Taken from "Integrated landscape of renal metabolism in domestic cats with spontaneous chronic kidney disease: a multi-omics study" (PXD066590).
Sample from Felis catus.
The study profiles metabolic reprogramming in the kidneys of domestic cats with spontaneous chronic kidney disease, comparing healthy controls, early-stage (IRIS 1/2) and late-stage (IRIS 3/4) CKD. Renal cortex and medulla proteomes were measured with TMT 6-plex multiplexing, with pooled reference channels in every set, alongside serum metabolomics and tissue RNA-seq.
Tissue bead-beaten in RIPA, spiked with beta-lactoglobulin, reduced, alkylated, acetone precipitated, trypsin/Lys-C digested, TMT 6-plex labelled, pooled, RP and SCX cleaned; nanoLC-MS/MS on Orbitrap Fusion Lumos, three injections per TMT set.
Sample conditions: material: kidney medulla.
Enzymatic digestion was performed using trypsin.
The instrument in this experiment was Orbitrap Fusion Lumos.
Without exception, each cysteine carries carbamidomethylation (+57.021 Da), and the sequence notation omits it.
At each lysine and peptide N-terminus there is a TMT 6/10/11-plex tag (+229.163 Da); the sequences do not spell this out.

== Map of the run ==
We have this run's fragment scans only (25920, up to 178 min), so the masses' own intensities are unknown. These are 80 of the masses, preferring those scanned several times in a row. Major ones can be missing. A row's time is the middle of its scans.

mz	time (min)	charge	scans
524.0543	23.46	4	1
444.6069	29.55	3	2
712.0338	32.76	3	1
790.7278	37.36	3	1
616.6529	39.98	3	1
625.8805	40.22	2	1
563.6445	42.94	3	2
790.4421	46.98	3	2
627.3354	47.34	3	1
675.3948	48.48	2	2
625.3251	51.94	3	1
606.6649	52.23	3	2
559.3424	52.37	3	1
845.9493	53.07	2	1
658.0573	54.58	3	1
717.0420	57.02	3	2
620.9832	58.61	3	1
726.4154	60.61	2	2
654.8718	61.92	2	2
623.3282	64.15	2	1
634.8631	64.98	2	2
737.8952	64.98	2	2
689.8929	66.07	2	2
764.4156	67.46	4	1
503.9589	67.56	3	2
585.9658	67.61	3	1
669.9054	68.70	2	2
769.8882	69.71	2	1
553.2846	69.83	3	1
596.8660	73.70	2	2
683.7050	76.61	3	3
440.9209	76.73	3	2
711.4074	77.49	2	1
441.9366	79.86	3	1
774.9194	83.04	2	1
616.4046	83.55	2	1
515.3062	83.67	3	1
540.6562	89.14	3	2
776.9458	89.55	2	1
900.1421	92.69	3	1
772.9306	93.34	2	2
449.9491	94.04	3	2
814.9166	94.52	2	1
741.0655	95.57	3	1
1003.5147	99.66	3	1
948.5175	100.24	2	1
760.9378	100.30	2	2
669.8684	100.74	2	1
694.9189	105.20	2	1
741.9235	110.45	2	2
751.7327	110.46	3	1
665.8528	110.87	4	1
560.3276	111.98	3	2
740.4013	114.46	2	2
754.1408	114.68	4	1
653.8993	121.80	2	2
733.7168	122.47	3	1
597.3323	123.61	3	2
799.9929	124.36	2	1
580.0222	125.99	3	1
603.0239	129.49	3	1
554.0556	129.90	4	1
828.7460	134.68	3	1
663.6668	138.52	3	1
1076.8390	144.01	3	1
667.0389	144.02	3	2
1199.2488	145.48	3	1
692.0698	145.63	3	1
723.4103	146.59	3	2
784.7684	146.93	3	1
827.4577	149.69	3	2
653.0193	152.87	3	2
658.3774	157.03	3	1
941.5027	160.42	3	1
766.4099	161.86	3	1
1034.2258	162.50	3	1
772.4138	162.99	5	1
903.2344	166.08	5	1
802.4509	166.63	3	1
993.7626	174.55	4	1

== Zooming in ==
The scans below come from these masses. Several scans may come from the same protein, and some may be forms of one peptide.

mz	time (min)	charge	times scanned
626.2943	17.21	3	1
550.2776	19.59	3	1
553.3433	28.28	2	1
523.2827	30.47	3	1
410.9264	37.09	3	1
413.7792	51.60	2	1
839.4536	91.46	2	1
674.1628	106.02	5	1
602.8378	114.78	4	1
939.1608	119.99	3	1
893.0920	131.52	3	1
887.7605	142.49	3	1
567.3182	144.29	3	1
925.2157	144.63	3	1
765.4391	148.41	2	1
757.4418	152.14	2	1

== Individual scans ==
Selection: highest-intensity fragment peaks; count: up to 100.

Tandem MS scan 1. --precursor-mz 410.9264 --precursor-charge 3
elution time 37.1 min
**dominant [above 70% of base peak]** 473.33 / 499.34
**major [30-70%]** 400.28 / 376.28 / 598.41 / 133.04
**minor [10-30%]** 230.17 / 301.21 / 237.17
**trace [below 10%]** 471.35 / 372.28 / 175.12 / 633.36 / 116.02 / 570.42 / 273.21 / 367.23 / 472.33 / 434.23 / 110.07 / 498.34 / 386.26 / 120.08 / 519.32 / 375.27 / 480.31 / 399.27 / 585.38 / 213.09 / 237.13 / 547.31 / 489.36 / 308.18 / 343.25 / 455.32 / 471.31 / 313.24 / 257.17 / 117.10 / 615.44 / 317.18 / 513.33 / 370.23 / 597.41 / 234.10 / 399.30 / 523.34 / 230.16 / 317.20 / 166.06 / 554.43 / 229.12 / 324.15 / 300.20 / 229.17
What each peak is:
  376.28 y1
  473.33 y2
  237.17 y2 2+
  633.36 y3
  317.18 y3 2+
  301.21 b1
  400.28 b2
  499.34 b3
  598.41 b4
  455.32 y2-H2O
  273.21 a1
  372.28 a2
  471.35 a3
  570.42 a4
  133.04 imm. C(cam)
  230.17 whole tag
Likeliest peptide: AVVVCPK
Certainty: 98%

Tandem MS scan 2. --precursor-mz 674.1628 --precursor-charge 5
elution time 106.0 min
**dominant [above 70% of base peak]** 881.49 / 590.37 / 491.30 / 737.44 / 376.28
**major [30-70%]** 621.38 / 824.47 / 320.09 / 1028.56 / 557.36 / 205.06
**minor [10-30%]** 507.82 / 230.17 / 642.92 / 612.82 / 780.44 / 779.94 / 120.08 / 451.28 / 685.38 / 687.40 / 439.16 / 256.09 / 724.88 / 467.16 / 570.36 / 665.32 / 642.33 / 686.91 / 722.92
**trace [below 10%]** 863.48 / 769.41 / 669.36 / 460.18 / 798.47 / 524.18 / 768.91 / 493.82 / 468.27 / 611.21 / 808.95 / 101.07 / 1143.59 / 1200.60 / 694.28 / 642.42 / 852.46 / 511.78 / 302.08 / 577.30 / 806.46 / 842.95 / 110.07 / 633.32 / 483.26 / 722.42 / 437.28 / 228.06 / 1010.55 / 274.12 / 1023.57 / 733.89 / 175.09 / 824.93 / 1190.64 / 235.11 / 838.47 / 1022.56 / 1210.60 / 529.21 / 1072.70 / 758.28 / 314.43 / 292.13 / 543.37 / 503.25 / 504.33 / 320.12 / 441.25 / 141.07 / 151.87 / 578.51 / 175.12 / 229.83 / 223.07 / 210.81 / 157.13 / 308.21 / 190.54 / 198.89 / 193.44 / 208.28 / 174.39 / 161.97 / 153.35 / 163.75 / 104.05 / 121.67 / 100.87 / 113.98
What each peak is:
  376.28 y1
  570.36 y3
  685.38 y4
  798.47 y5
  468.27 y6 2+
  1022.56 y7
  511.78 y7 2+
  577.30 y8 2+
  612.82 y9 2+
  669.36 y10 2+
  768.91 y12 2+
  451.28 b4 2+
  507.82 b5 2+
  557.36 b6 2+
  621.38 b7 2+
  686.91 b8 2+
  722.42 b9 2+
  779.94 b10 2+
  724.88 y11-NH3 2+
  101.07 imm. Q
  104.05 imm. M
  110.07 imm. H
  230.17 whole tag
  687.40 b8 2+ isotope
  769.41 y12 2+ isotope
  780.44 b10 2+ isotope
  1023.57 y7 isotope
Likeliest peptide: KENALVQMADGSQAQLAMSHLN[Deamidated]GHK
Certainty: 98%

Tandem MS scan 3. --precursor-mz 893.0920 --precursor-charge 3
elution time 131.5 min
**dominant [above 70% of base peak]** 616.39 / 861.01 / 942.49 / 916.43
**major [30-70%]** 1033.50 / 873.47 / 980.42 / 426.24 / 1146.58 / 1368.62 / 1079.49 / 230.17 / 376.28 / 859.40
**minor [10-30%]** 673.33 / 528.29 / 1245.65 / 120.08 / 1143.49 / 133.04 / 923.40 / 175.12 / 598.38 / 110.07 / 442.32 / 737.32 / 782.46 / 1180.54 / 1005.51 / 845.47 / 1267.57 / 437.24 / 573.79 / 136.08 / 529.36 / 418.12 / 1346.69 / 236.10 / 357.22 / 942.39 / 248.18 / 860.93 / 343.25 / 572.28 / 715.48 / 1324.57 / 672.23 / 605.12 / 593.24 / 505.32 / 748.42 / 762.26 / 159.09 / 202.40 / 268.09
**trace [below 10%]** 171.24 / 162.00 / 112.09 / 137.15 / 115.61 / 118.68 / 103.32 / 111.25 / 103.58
What each peak is:
  175.12 y1
  737.32 y6
  923.40 y7
  980.42 y8
  1143.49 y9
  343.25 b1
  442.32 b2
  529.36 b3
  616.39 b4
  873.47 b6
  1033.50 b7
  1146.58 b8
  1245.65 b9
  1346.69 b10
  572.28 y5-CH4SO
  673.33 y6-CH4SO
  859.40 y7-CH4SO
  916.43 y8-CH4SO
  1079.49 y9-CH4SO
  1180.54 y10-CH4SO
  1267.57 y11-CH4SO
  1368.62 y12-CH4SO
  598.38 b4-H2O
  845.47 a6
  418.12 int. PCC
  112.09 imm. R-NH3
  133.04 imm. C(cam)
  136.08 imm. Y
  159.09 imm. W
  230.17 whole tag
Likeliest peptide: LVSSPCCIVTSTYGWTANM[Oxidation]ER
Certainty: 99%

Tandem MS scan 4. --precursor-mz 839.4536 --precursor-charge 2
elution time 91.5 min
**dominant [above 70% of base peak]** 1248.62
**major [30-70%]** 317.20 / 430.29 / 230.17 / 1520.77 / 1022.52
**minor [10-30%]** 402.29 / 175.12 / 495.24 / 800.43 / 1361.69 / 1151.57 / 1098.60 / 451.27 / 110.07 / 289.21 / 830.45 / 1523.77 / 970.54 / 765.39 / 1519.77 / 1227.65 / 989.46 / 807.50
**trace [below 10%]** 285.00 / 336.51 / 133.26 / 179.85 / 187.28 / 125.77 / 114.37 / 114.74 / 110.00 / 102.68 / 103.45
What each peak is:
  175.12 y1
  451.27 y3
  765.39 y6
  1022.52 y9
  1151.57 y10
  1248.62 y11
  1361.69 y12
  317.20 b1
  430.29 b2
  800.43 b6
  970.54 b8
  1098.60 b9
  1227.65 b10
  289.21 a1
  402.29 a2
  830.45 precursor-H2O 2+
  230.17 whole tag
Likeliest peptide: SLPEGSLGQEYLR
Certainty: 99%

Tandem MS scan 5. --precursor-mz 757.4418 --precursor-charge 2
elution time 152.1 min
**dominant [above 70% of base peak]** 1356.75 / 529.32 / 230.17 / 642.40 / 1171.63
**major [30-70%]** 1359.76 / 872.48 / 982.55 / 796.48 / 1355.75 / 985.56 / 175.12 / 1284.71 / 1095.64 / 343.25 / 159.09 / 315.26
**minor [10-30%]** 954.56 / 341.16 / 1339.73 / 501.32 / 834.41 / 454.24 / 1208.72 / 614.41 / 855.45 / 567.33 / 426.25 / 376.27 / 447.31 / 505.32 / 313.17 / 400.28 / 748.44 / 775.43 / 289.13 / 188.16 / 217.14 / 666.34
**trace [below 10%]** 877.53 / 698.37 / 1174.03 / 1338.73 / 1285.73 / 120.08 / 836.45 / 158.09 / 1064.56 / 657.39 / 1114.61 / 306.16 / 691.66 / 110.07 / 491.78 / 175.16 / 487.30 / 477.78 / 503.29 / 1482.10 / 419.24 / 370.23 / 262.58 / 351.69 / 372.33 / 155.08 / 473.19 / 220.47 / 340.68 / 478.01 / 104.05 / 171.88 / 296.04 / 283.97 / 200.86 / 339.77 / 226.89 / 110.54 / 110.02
What each peak is:
  175.12 y1
  306.16 y2
  419.24 y3
  775.43 y6
  872.48 y7
  985.56 y8
  1114.61 y9
  1171.63 y10
  343.25 b1
  400.28 b2
  529.32 b3
  642.40 b4
  796.48 b6
  982.55 b7
  1095.64 b8
  1208.72 b9
  158.09 y1-NH3
  289.13 y2-NH3
  855.45 y7-NH3
  315.26 a1
  501.32 a3
  614.41 a4
  954.56 a7
  748.44 precursor-H2O 2+
  155.08 int. PG
  341.16 int. PGW
  454.24 int. LPGW
  567.33 int. PGWIL
  698.37 int. PGWILM
  104.05 imm. M
  159.09 imm. W
  230.17 whole tag
Likeliest peptide: LGELPGWILMR
Certainty: 99%

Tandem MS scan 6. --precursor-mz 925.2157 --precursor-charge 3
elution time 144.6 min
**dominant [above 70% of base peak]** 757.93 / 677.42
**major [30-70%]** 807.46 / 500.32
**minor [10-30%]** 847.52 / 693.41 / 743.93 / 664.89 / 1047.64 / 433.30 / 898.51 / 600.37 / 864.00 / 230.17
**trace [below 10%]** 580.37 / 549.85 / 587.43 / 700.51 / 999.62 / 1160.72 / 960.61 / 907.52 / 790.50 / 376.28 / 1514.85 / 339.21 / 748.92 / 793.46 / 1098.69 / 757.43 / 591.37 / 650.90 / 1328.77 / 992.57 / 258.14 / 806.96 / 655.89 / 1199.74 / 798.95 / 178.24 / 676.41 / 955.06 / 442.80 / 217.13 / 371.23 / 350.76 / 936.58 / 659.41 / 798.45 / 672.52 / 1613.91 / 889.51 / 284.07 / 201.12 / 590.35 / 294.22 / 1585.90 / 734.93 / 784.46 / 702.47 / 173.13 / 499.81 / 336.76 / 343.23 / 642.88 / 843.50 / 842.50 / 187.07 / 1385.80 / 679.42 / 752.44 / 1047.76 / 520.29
What each peak is:
  376.28 y1
  433.30 y2
  580.37 y3
  677.42 y4
  339.21 y4 2+
  790.50 y5
  847.52 y6
  960.61 y7
  1047.64 y8
  1160.72 y9
  587.43 b1
  294.22 b1 2+
  700.51 b2
  350.76 b2 2+
  442.80 b4 2+
  999.62 b5
  500.32 b5 2+
  1098.69 b6
  549.85 b6 2+
  1199.74 b7
  600.37 b7 2+
  1328.77 b8
  664.89 b8 2+
  1385.80 b9
  693.41 b9 2+
  1514.85 b10
  757.93 b10 2+
  1613.91 b11
  807.46 b11 2+
  864.00 b12 2+
  907.52 b13 2+
  992.57 b15 2+
  659.41 y4-H2O
  591.37 b7-H2O 2+
  655.89 b8-H2O 2+
  748.92 b10-H2O 2+
  798.45 b11-H2O 2+
  798.95 b11-NH3 2+
  898.51 b13-H2O 2+
  955.06 b14-H2O 2+
  672.52 a2
  173.13 int. VT-CO
  187.07 int. EG
  201.12 int. VT
  258.14 int. SLG
  371.23 int. ISLG
  230.17 whole tag
Likeliest peptide: KLPSDVTEGEVISLGLPFGK
Certainty: 99%

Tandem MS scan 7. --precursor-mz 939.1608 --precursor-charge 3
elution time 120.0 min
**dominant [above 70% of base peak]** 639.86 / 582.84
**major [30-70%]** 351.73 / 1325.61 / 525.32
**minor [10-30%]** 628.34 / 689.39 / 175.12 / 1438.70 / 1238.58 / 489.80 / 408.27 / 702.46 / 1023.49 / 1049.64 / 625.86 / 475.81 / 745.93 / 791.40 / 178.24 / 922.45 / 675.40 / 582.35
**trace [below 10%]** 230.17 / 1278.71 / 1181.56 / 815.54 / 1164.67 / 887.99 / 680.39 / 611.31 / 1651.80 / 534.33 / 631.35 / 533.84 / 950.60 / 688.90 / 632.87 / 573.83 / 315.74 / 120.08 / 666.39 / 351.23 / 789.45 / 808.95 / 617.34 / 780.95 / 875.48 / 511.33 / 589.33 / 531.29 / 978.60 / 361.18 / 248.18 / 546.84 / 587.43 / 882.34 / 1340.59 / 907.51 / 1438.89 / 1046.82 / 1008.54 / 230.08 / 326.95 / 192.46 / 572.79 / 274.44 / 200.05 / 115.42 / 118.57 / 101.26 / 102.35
What each peak is:
  175.12 y1
  361.18 y3
  531.29 y5
  628.34 y6
  791.40 y7
  922.45 y8
  1023.49 y9
  1181.56 y11
  1238.58 y12
  1325.61 y13
  1438.70 y14
  1651.80 y16
  587.43 b1
  702.46 b2
  351.73 b2 2+
  815.54 b3
  408.27 b3 2+
  978.60 b4
  489.80 b4 2+
  1049.64 b5
  525.32 b5 2+
  1164.67 b6
  582.84 b6 2+
  1278.71 b7
  639.86 b7 2+
  689.39 b8 2+
  745.93 b9 2+
  789.45 b10 2+
  611.31 y6-NH3
  573.83 b6-H2O 2+
  631.35 b7-NH3 2+
  680.39 b8-H2O 2+
  808.95 b11-H2O 2+
  887.99 b13-H2O 2+
  950.60 a4
  230.08 int. N[Deamidated]N
  230.17 whole tag
Likeliest peptide: KDLYAN[Deamidated]NVLSGGTTMYPGIADR
Certainty: 98%

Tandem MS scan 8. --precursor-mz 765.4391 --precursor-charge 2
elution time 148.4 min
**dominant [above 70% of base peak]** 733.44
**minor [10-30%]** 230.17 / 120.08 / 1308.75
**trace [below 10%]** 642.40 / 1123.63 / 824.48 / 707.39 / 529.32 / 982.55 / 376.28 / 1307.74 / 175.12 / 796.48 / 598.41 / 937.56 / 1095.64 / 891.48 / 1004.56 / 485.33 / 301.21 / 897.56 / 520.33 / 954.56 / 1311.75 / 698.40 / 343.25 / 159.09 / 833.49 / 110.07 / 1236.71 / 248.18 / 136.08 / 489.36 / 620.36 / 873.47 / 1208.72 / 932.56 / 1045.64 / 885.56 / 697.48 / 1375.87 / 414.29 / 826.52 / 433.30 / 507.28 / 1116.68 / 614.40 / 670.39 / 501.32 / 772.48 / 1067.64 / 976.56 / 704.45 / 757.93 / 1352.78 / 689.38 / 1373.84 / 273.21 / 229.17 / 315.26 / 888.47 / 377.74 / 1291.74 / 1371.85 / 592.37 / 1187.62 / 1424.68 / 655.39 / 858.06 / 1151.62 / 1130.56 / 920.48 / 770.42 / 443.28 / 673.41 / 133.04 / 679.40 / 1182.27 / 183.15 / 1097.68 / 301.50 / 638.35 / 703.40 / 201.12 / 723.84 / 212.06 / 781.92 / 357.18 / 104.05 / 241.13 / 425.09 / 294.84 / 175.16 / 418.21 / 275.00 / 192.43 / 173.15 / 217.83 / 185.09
Against scan 5, the neutral mass is about 15.99 Da heavier. The peaks in common include that scan's b1, b3, b4, b6, b7, b8, b9 and y1. Moved by the same mass: that scan's y7 to 888.47, y10 to 1187.62.
What each peak is:
  175.12 y1
  888.47 y7
  1187.62 y10
  343.25 b1
  529.32 b3
  642.40 b4
  796.48 b6
  982.55 b7
  1095.64 b8
  1208.72 b9
  418.21 y3-NH3
  824.48 y7-CH4SO
  937.56 y8-CH4SO
  1123.63 y10-CH4SO
  315.26 a1
  501.32 a3
  614.40 a4
  954.56 a7
  1067.64 a8
  733.44 precursor-CH4SO 2+
  104.05 imm. M
  159.09 imm. W
  230.17 whole tag
Likeliest peptide: LGELPGWILM[Oxidation]R
Certainty: 90%

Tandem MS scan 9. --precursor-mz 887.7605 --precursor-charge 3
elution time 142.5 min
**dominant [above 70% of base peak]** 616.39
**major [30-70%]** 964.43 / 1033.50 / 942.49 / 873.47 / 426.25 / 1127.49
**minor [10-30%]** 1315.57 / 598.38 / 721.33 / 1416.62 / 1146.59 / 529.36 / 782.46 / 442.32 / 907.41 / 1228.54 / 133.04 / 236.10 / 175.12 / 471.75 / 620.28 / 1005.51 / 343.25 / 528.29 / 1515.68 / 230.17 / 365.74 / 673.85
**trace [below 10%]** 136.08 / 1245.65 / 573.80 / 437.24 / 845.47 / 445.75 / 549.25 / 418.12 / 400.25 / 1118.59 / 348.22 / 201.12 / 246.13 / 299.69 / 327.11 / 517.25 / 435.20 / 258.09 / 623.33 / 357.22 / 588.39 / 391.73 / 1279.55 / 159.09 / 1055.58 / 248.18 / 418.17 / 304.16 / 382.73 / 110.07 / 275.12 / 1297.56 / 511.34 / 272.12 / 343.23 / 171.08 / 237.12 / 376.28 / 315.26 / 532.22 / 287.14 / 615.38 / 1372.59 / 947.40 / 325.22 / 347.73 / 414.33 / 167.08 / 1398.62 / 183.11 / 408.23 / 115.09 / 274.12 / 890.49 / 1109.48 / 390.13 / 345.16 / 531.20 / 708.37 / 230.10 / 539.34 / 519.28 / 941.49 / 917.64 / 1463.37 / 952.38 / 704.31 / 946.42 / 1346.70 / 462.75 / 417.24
Compared with scan 3, the neutral mass is about 15.99 Da lighter. Recurring here: scan 3's b3, b4, b6, b7, b8, b9, b10 and y1. Moved by the same mass: scan 3's y6 to 721.33, y7 to 907.41, y8 to 964.43, y9 to 1127.49.
What each peak is:
  175.12 y1
  304.16 y2
  435.20 y3
  549.25 y4
  620.28 y5
  721.33 y6
  907.41 y7
  964.43 y8
  1127.49 y9
  1228.54 y10
  1315.57 y11
  1416.62 y12
  1515.68 y13
  343.25 b1
  442.32 b2
  529.36 b3
  616.39 b4
  873.47 b6
  1033.50 b7
  1146.59 b8
  1245.65 b9
  1346.70 b10
  287.14 y2-NH3
  418.17 y3-NH3
  532.22 y4-NH3
  704.31 y6-NH3
  946.42 y8-H2O
  947.40 y8-NH3
  1109.48 y9-H2O
  1297.56 y11-H2O
  1398.62 y12-H2O
  511.34 b3-H2O
  598.38 b4-H2O
  315.26 a1
  414.33 a2
  588.39 a4
  845.47 a6
  1005.51 a7
  1118.59 a8
  183.11 int. VT-H2O
  201.12 int. VT
  230.10 int. PC-CO
  246.13 int. CI-CO
  258.09 int. PC
  272.12 int. SSP
  274.12 int. CI
  345.16 int. GWT
  418.12 int. PCC
  531.20 int. PCCI
  133.04 imm. C(cam)
  136.08 imm. Y
  159.09 imm. W
  230.17 whole tag
Likeliest peptide: LVSSPCCIVTSTYGWTANMER
Certainty: 99%

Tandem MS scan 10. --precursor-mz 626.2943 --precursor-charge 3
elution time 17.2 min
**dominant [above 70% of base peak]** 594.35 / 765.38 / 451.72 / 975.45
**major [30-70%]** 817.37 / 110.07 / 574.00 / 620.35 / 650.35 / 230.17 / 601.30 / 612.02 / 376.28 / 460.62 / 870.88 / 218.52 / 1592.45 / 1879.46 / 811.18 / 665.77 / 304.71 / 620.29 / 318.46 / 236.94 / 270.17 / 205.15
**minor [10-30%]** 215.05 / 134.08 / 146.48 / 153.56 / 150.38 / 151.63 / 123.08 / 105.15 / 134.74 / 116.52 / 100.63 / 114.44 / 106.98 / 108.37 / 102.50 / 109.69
What each peak is:
  376.28 y1
  650.35 y3
  765.38 y4
  451.72 y5 2+
  601.30 b3
  817.37 b5
  975.45 b7
  620.29 precursor-H2O 3+
  110.07 imm. H
  230.17 whole tag
Likeliest peptide: NPCTDGTHDCNK
Certainty: 99%

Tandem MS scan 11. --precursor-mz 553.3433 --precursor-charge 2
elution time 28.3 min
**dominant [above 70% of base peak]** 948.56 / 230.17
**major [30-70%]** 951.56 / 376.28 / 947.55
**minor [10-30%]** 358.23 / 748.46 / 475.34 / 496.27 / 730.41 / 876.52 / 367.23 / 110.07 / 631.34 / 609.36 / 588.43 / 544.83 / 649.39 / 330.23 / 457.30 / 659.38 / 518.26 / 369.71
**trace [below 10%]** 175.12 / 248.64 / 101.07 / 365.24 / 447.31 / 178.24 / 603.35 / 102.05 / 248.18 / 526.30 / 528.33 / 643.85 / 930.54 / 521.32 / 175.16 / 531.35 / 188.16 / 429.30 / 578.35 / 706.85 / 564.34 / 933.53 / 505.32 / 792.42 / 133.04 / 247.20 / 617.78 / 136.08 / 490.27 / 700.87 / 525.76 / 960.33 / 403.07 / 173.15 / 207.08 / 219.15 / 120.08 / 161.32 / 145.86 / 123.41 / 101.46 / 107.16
What each peak is:
  376.28 y1
  447.31 y2
  578.35 y3
  649.39 y4
  748.46 y5
  358.23 b2
  457.30 b3
  528.33 b4
  659.38 b5
  730.41 b6
  330.23 a2
  429.30 a3
  544.83 precursor-NH3 2+
  230.17 whole tag
Likeliest peptide: GAVAMAK
Certainty: 99%

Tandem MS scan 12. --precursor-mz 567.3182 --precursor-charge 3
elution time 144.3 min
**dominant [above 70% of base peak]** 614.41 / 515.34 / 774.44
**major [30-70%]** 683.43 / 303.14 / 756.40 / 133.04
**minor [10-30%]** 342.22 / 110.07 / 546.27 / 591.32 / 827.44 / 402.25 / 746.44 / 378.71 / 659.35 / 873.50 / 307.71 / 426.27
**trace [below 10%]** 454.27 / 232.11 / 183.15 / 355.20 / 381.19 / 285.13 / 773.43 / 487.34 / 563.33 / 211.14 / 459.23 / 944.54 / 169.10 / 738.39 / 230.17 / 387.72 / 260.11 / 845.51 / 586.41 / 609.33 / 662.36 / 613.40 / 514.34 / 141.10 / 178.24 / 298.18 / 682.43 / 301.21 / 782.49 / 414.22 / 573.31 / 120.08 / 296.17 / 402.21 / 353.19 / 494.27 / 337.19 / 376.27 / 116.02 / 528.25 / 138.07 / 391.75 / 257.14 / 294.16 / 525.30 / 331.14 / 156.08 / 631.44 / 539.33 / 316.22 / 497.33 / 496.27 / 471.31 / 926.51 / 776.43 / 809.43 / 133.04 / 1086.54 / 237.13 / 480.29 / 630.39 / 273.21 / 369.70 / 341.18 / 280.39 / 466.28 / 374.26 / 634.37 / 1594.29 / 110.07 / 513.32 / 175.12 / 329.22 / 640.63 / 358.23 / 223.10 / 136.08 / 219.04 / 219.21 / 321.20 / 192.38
What each peak is:
  175.12 y1
  926.51 y7
  1086.54 y8
  515.34 b3
  614.41 b4
  774.44 b5
  497.33 b3-H2O
  487.34 a3
  586.41 a4
  746.44 a5
  331.14 int. AVC
  120.08 imm. F
  133.04 imm. C(cam)
  136.08 imm. Y
  230.17 whole tag
Likeliest peptide: ITAVCNFLTYIR
Certainty: 80%

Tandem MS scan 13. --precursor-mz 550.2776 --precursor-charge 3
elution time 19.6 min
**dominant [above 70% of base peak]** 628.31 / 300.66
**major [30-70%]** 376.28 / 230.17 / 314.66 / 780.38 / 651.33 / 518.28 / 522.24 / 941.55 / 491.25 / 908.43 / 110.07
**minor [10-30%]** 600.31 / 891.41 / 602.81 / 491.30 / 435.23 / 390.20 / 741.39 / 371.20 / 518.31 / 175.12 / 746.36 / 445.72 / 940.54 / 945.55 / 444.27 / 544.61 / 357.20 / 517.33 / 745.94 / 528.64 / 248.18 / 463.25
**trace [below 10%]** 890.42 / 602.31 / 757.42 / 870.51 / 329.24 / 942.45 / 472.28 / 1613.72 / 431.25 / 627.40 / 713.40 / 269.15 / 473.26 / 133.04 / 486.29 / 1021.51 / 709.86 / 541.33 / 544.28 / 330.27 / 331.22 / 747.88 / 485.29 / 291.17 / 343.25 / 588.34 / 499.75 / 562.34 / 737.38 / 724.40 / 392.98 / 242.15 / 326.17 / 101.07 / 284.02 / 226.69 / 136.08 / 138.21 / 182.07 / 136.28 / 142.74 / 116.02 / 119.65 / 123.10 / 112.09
What each peak is:
  376.28 y1
  491.30 y2
  651.33 y3
  326.17 y3 2+
  780.38 y4
  908.43 y5
  1021.51 y6
  331.22 b1
  491.25 b2
  628.31 b3
  314.66 b3 2+
  741.39 b4
  371.20 b4 2+
  435.23 b5 2+
  499.75 b6 2+
  890.42 y5-H2O
  891.41 y5-NH3
  445.72 y5-H2O 2+
  463.25 a2
  600.31 a3
  713.40 a4
  544.61 precursor-NH3 3+
  242.15 int. IQ
  101.07 imm. Q
  110.07 imm. H
  133.04 imm. C(cam)
  230.17 whole tag
Likeliest peptide: TCHIQECDK
Certainty: 99%

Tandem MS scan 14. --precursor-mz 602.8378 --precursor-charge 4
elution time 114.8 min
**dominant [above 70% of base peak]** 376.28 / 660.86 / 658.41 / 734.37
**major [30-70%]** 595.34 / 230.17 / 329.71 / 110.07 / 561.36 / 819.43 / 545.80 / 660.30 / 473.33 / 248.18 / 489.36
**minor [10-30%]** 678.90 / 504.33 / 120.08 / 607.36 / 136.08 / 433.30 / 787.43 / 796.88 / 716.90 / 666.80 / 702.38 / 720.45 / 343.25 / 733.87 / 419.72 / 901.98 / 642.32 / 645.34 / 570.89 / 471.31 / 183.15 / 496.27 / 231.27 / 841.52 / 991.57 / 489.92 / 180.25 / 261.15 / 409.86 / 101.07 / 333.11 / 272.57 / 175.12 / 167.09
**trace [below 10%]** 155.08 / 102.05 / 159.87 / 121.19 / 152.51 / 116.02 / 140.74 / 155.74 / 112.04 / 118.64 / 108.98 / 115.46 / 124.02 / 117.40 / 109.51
What each peak is:
  376.28 y1
  433.30 y2
  504.33 y3
  561.36 y4
  658.41 y5
  329.71 y5 2+
  496.27 b4 2+
  545.80 b5 2+
  595.34 b6 2+
  660.86 b7 2+
  734.37 b8 2+
  819.43 b10 2+
  155.08 int. PG
  102.05 imm. E
  230.17 whole tag
Likeliest peptide: KDCEVVMM[Oxidation]IGLPGAGK
Certainty: 95%

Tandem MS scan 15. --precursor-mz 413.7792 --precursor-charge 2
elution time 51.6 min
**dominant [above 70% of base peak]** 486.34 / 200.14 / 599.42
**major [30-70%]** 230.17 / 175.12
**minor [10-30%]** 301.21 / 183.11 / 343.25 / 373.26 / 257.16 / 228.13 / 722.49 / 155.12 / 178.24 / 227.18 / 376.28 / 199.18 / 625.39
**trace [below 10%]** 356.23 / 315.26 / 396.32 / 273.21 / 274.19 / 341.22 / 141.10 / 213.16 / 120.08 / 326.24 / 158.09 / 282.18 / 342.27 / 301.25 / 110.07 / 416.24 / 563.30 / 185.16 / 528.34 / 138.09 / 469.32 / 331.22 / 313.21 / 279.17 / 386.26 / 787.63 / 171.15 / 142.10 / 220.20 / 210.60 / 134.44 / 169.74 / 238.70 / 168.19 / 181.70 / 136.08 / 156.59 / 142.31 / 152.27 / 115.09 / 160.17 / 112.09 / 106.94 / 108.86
What each peak is: no ion series assigned
Likeliest peptide: unidentified

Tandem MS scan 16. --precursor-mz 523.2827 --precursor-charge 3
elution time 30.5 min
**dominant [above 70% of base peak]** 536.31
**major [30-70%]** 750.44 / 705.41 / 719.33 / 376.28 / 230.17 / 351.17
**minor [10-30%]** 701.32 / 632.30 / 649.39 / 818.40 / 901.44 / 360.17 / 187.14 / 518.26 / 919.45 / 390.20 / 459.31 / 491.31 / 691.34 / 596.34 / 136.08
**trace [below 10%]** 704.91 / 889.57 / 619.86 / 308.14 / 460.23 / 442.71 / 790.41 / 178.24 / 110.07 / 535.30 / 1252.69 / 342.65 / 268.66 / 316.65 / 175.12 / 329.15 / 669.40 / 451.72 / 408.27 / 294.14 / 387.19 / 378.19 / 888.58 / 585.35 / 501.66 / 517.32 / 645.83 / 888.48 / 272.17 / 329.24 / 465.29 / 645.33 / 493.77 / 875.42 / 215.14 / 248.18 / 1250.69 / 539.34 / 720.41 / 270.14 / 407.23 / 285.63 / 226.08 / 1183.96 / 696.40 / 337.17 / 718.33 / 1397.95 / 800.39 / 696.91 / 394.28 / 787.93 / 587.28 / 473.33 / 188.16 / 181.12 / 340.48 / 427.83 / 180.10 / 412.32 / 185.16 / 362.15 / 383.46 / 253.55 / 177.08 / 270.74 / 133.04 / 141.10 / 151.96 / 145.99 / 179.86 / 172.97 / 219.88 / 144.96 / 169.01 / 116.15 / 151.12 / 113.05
What each peak is:
  376.28 y1
  536.31 y2
  268.66 y2 2+
  649.39 y3
  750.44 y4
  390.20 b1
  518.26 b2
  632.30 b3
  719.33 b4
  818.40 b5
  919.45 b6
  701.32 b4-H2O
  800.39 b5-H2O
  901.44 b6-H2O
  691.34 a4
  790.41 a5
  187.14 int. TI-CO
  215.14 int. TI
  133.04 imm. C(cam)
  230.17 whole tag
Likeliest peptide: CQNSVTICK
Certainty: 99%

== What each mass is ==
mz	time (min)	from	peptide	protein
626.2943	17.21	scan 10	NPCTDGTHDCNK	THBS1
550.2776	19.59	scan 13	TCHIQECDK	THBS1
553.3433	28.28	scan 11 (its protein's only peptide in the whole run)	GAVAMAK	TRRAP (rests on one peptide)
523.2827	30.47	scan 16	CQNSVTICK	THBS1
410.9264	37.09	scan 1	AVVVCPK	HNRNPU
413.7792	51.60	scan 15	unknown	-
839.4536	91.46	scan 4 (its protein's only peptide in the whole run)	SLPEGSLGQEYLR	COQ4 (rests on one peptide)
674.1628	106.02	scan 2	KENALVQMADGSQAQLAMSHLN[Deamidated]GHK	PTBP1
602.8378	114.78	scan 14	KDCEVVMM[Oxidation]IGLPGAGK	HNRNPU
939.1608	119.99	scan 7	KDLYAN[Deamidated]NVLSGGTTMYPGIADR	a variant or close relative of ACTB
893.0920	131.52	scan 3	LVSSPCCIVTSTYGWTANM[Oxidation]ER	HSP90AB1
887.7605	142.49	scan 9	LVSSPCCIVTSTYGWTANMER	HSP90AB1
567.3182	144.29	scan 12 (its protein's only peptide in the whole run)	ITAVCNFLTYIR (uncertain)	RAB3IL1, if the peptide is right (rests on one peptide)
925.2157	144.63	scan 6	KLPSDVTEGEVISLGLPFGK	PTBP1
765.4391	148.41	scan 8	LGELPGWILM[Oxidation]R	ATP5MF
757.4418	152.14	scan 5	LGELPGWILMR	ATP5MF

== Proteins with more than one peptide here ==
- Scans 1 and 14: 2 peptides of Uncharacterized protein (HNRNPU, A0ABI7WLZ7). These scans cover residues 476-491 and 584-590 of its 814 residues.
- Scans 2 and 6: 2 peptides of Polypyrimidine tract-binding protein 1 (PTBP1, A0ABI8A651). These scans cover residues 132-151 and 467-491 of its 581 residues.
- Scans 10, 13 and 16: 3 peptides of Thrombospondin 1 (THBS1, A0ABI7YQD1). These scans cover residues 341-349, 422-430 and 648-659 of its 1170 residues.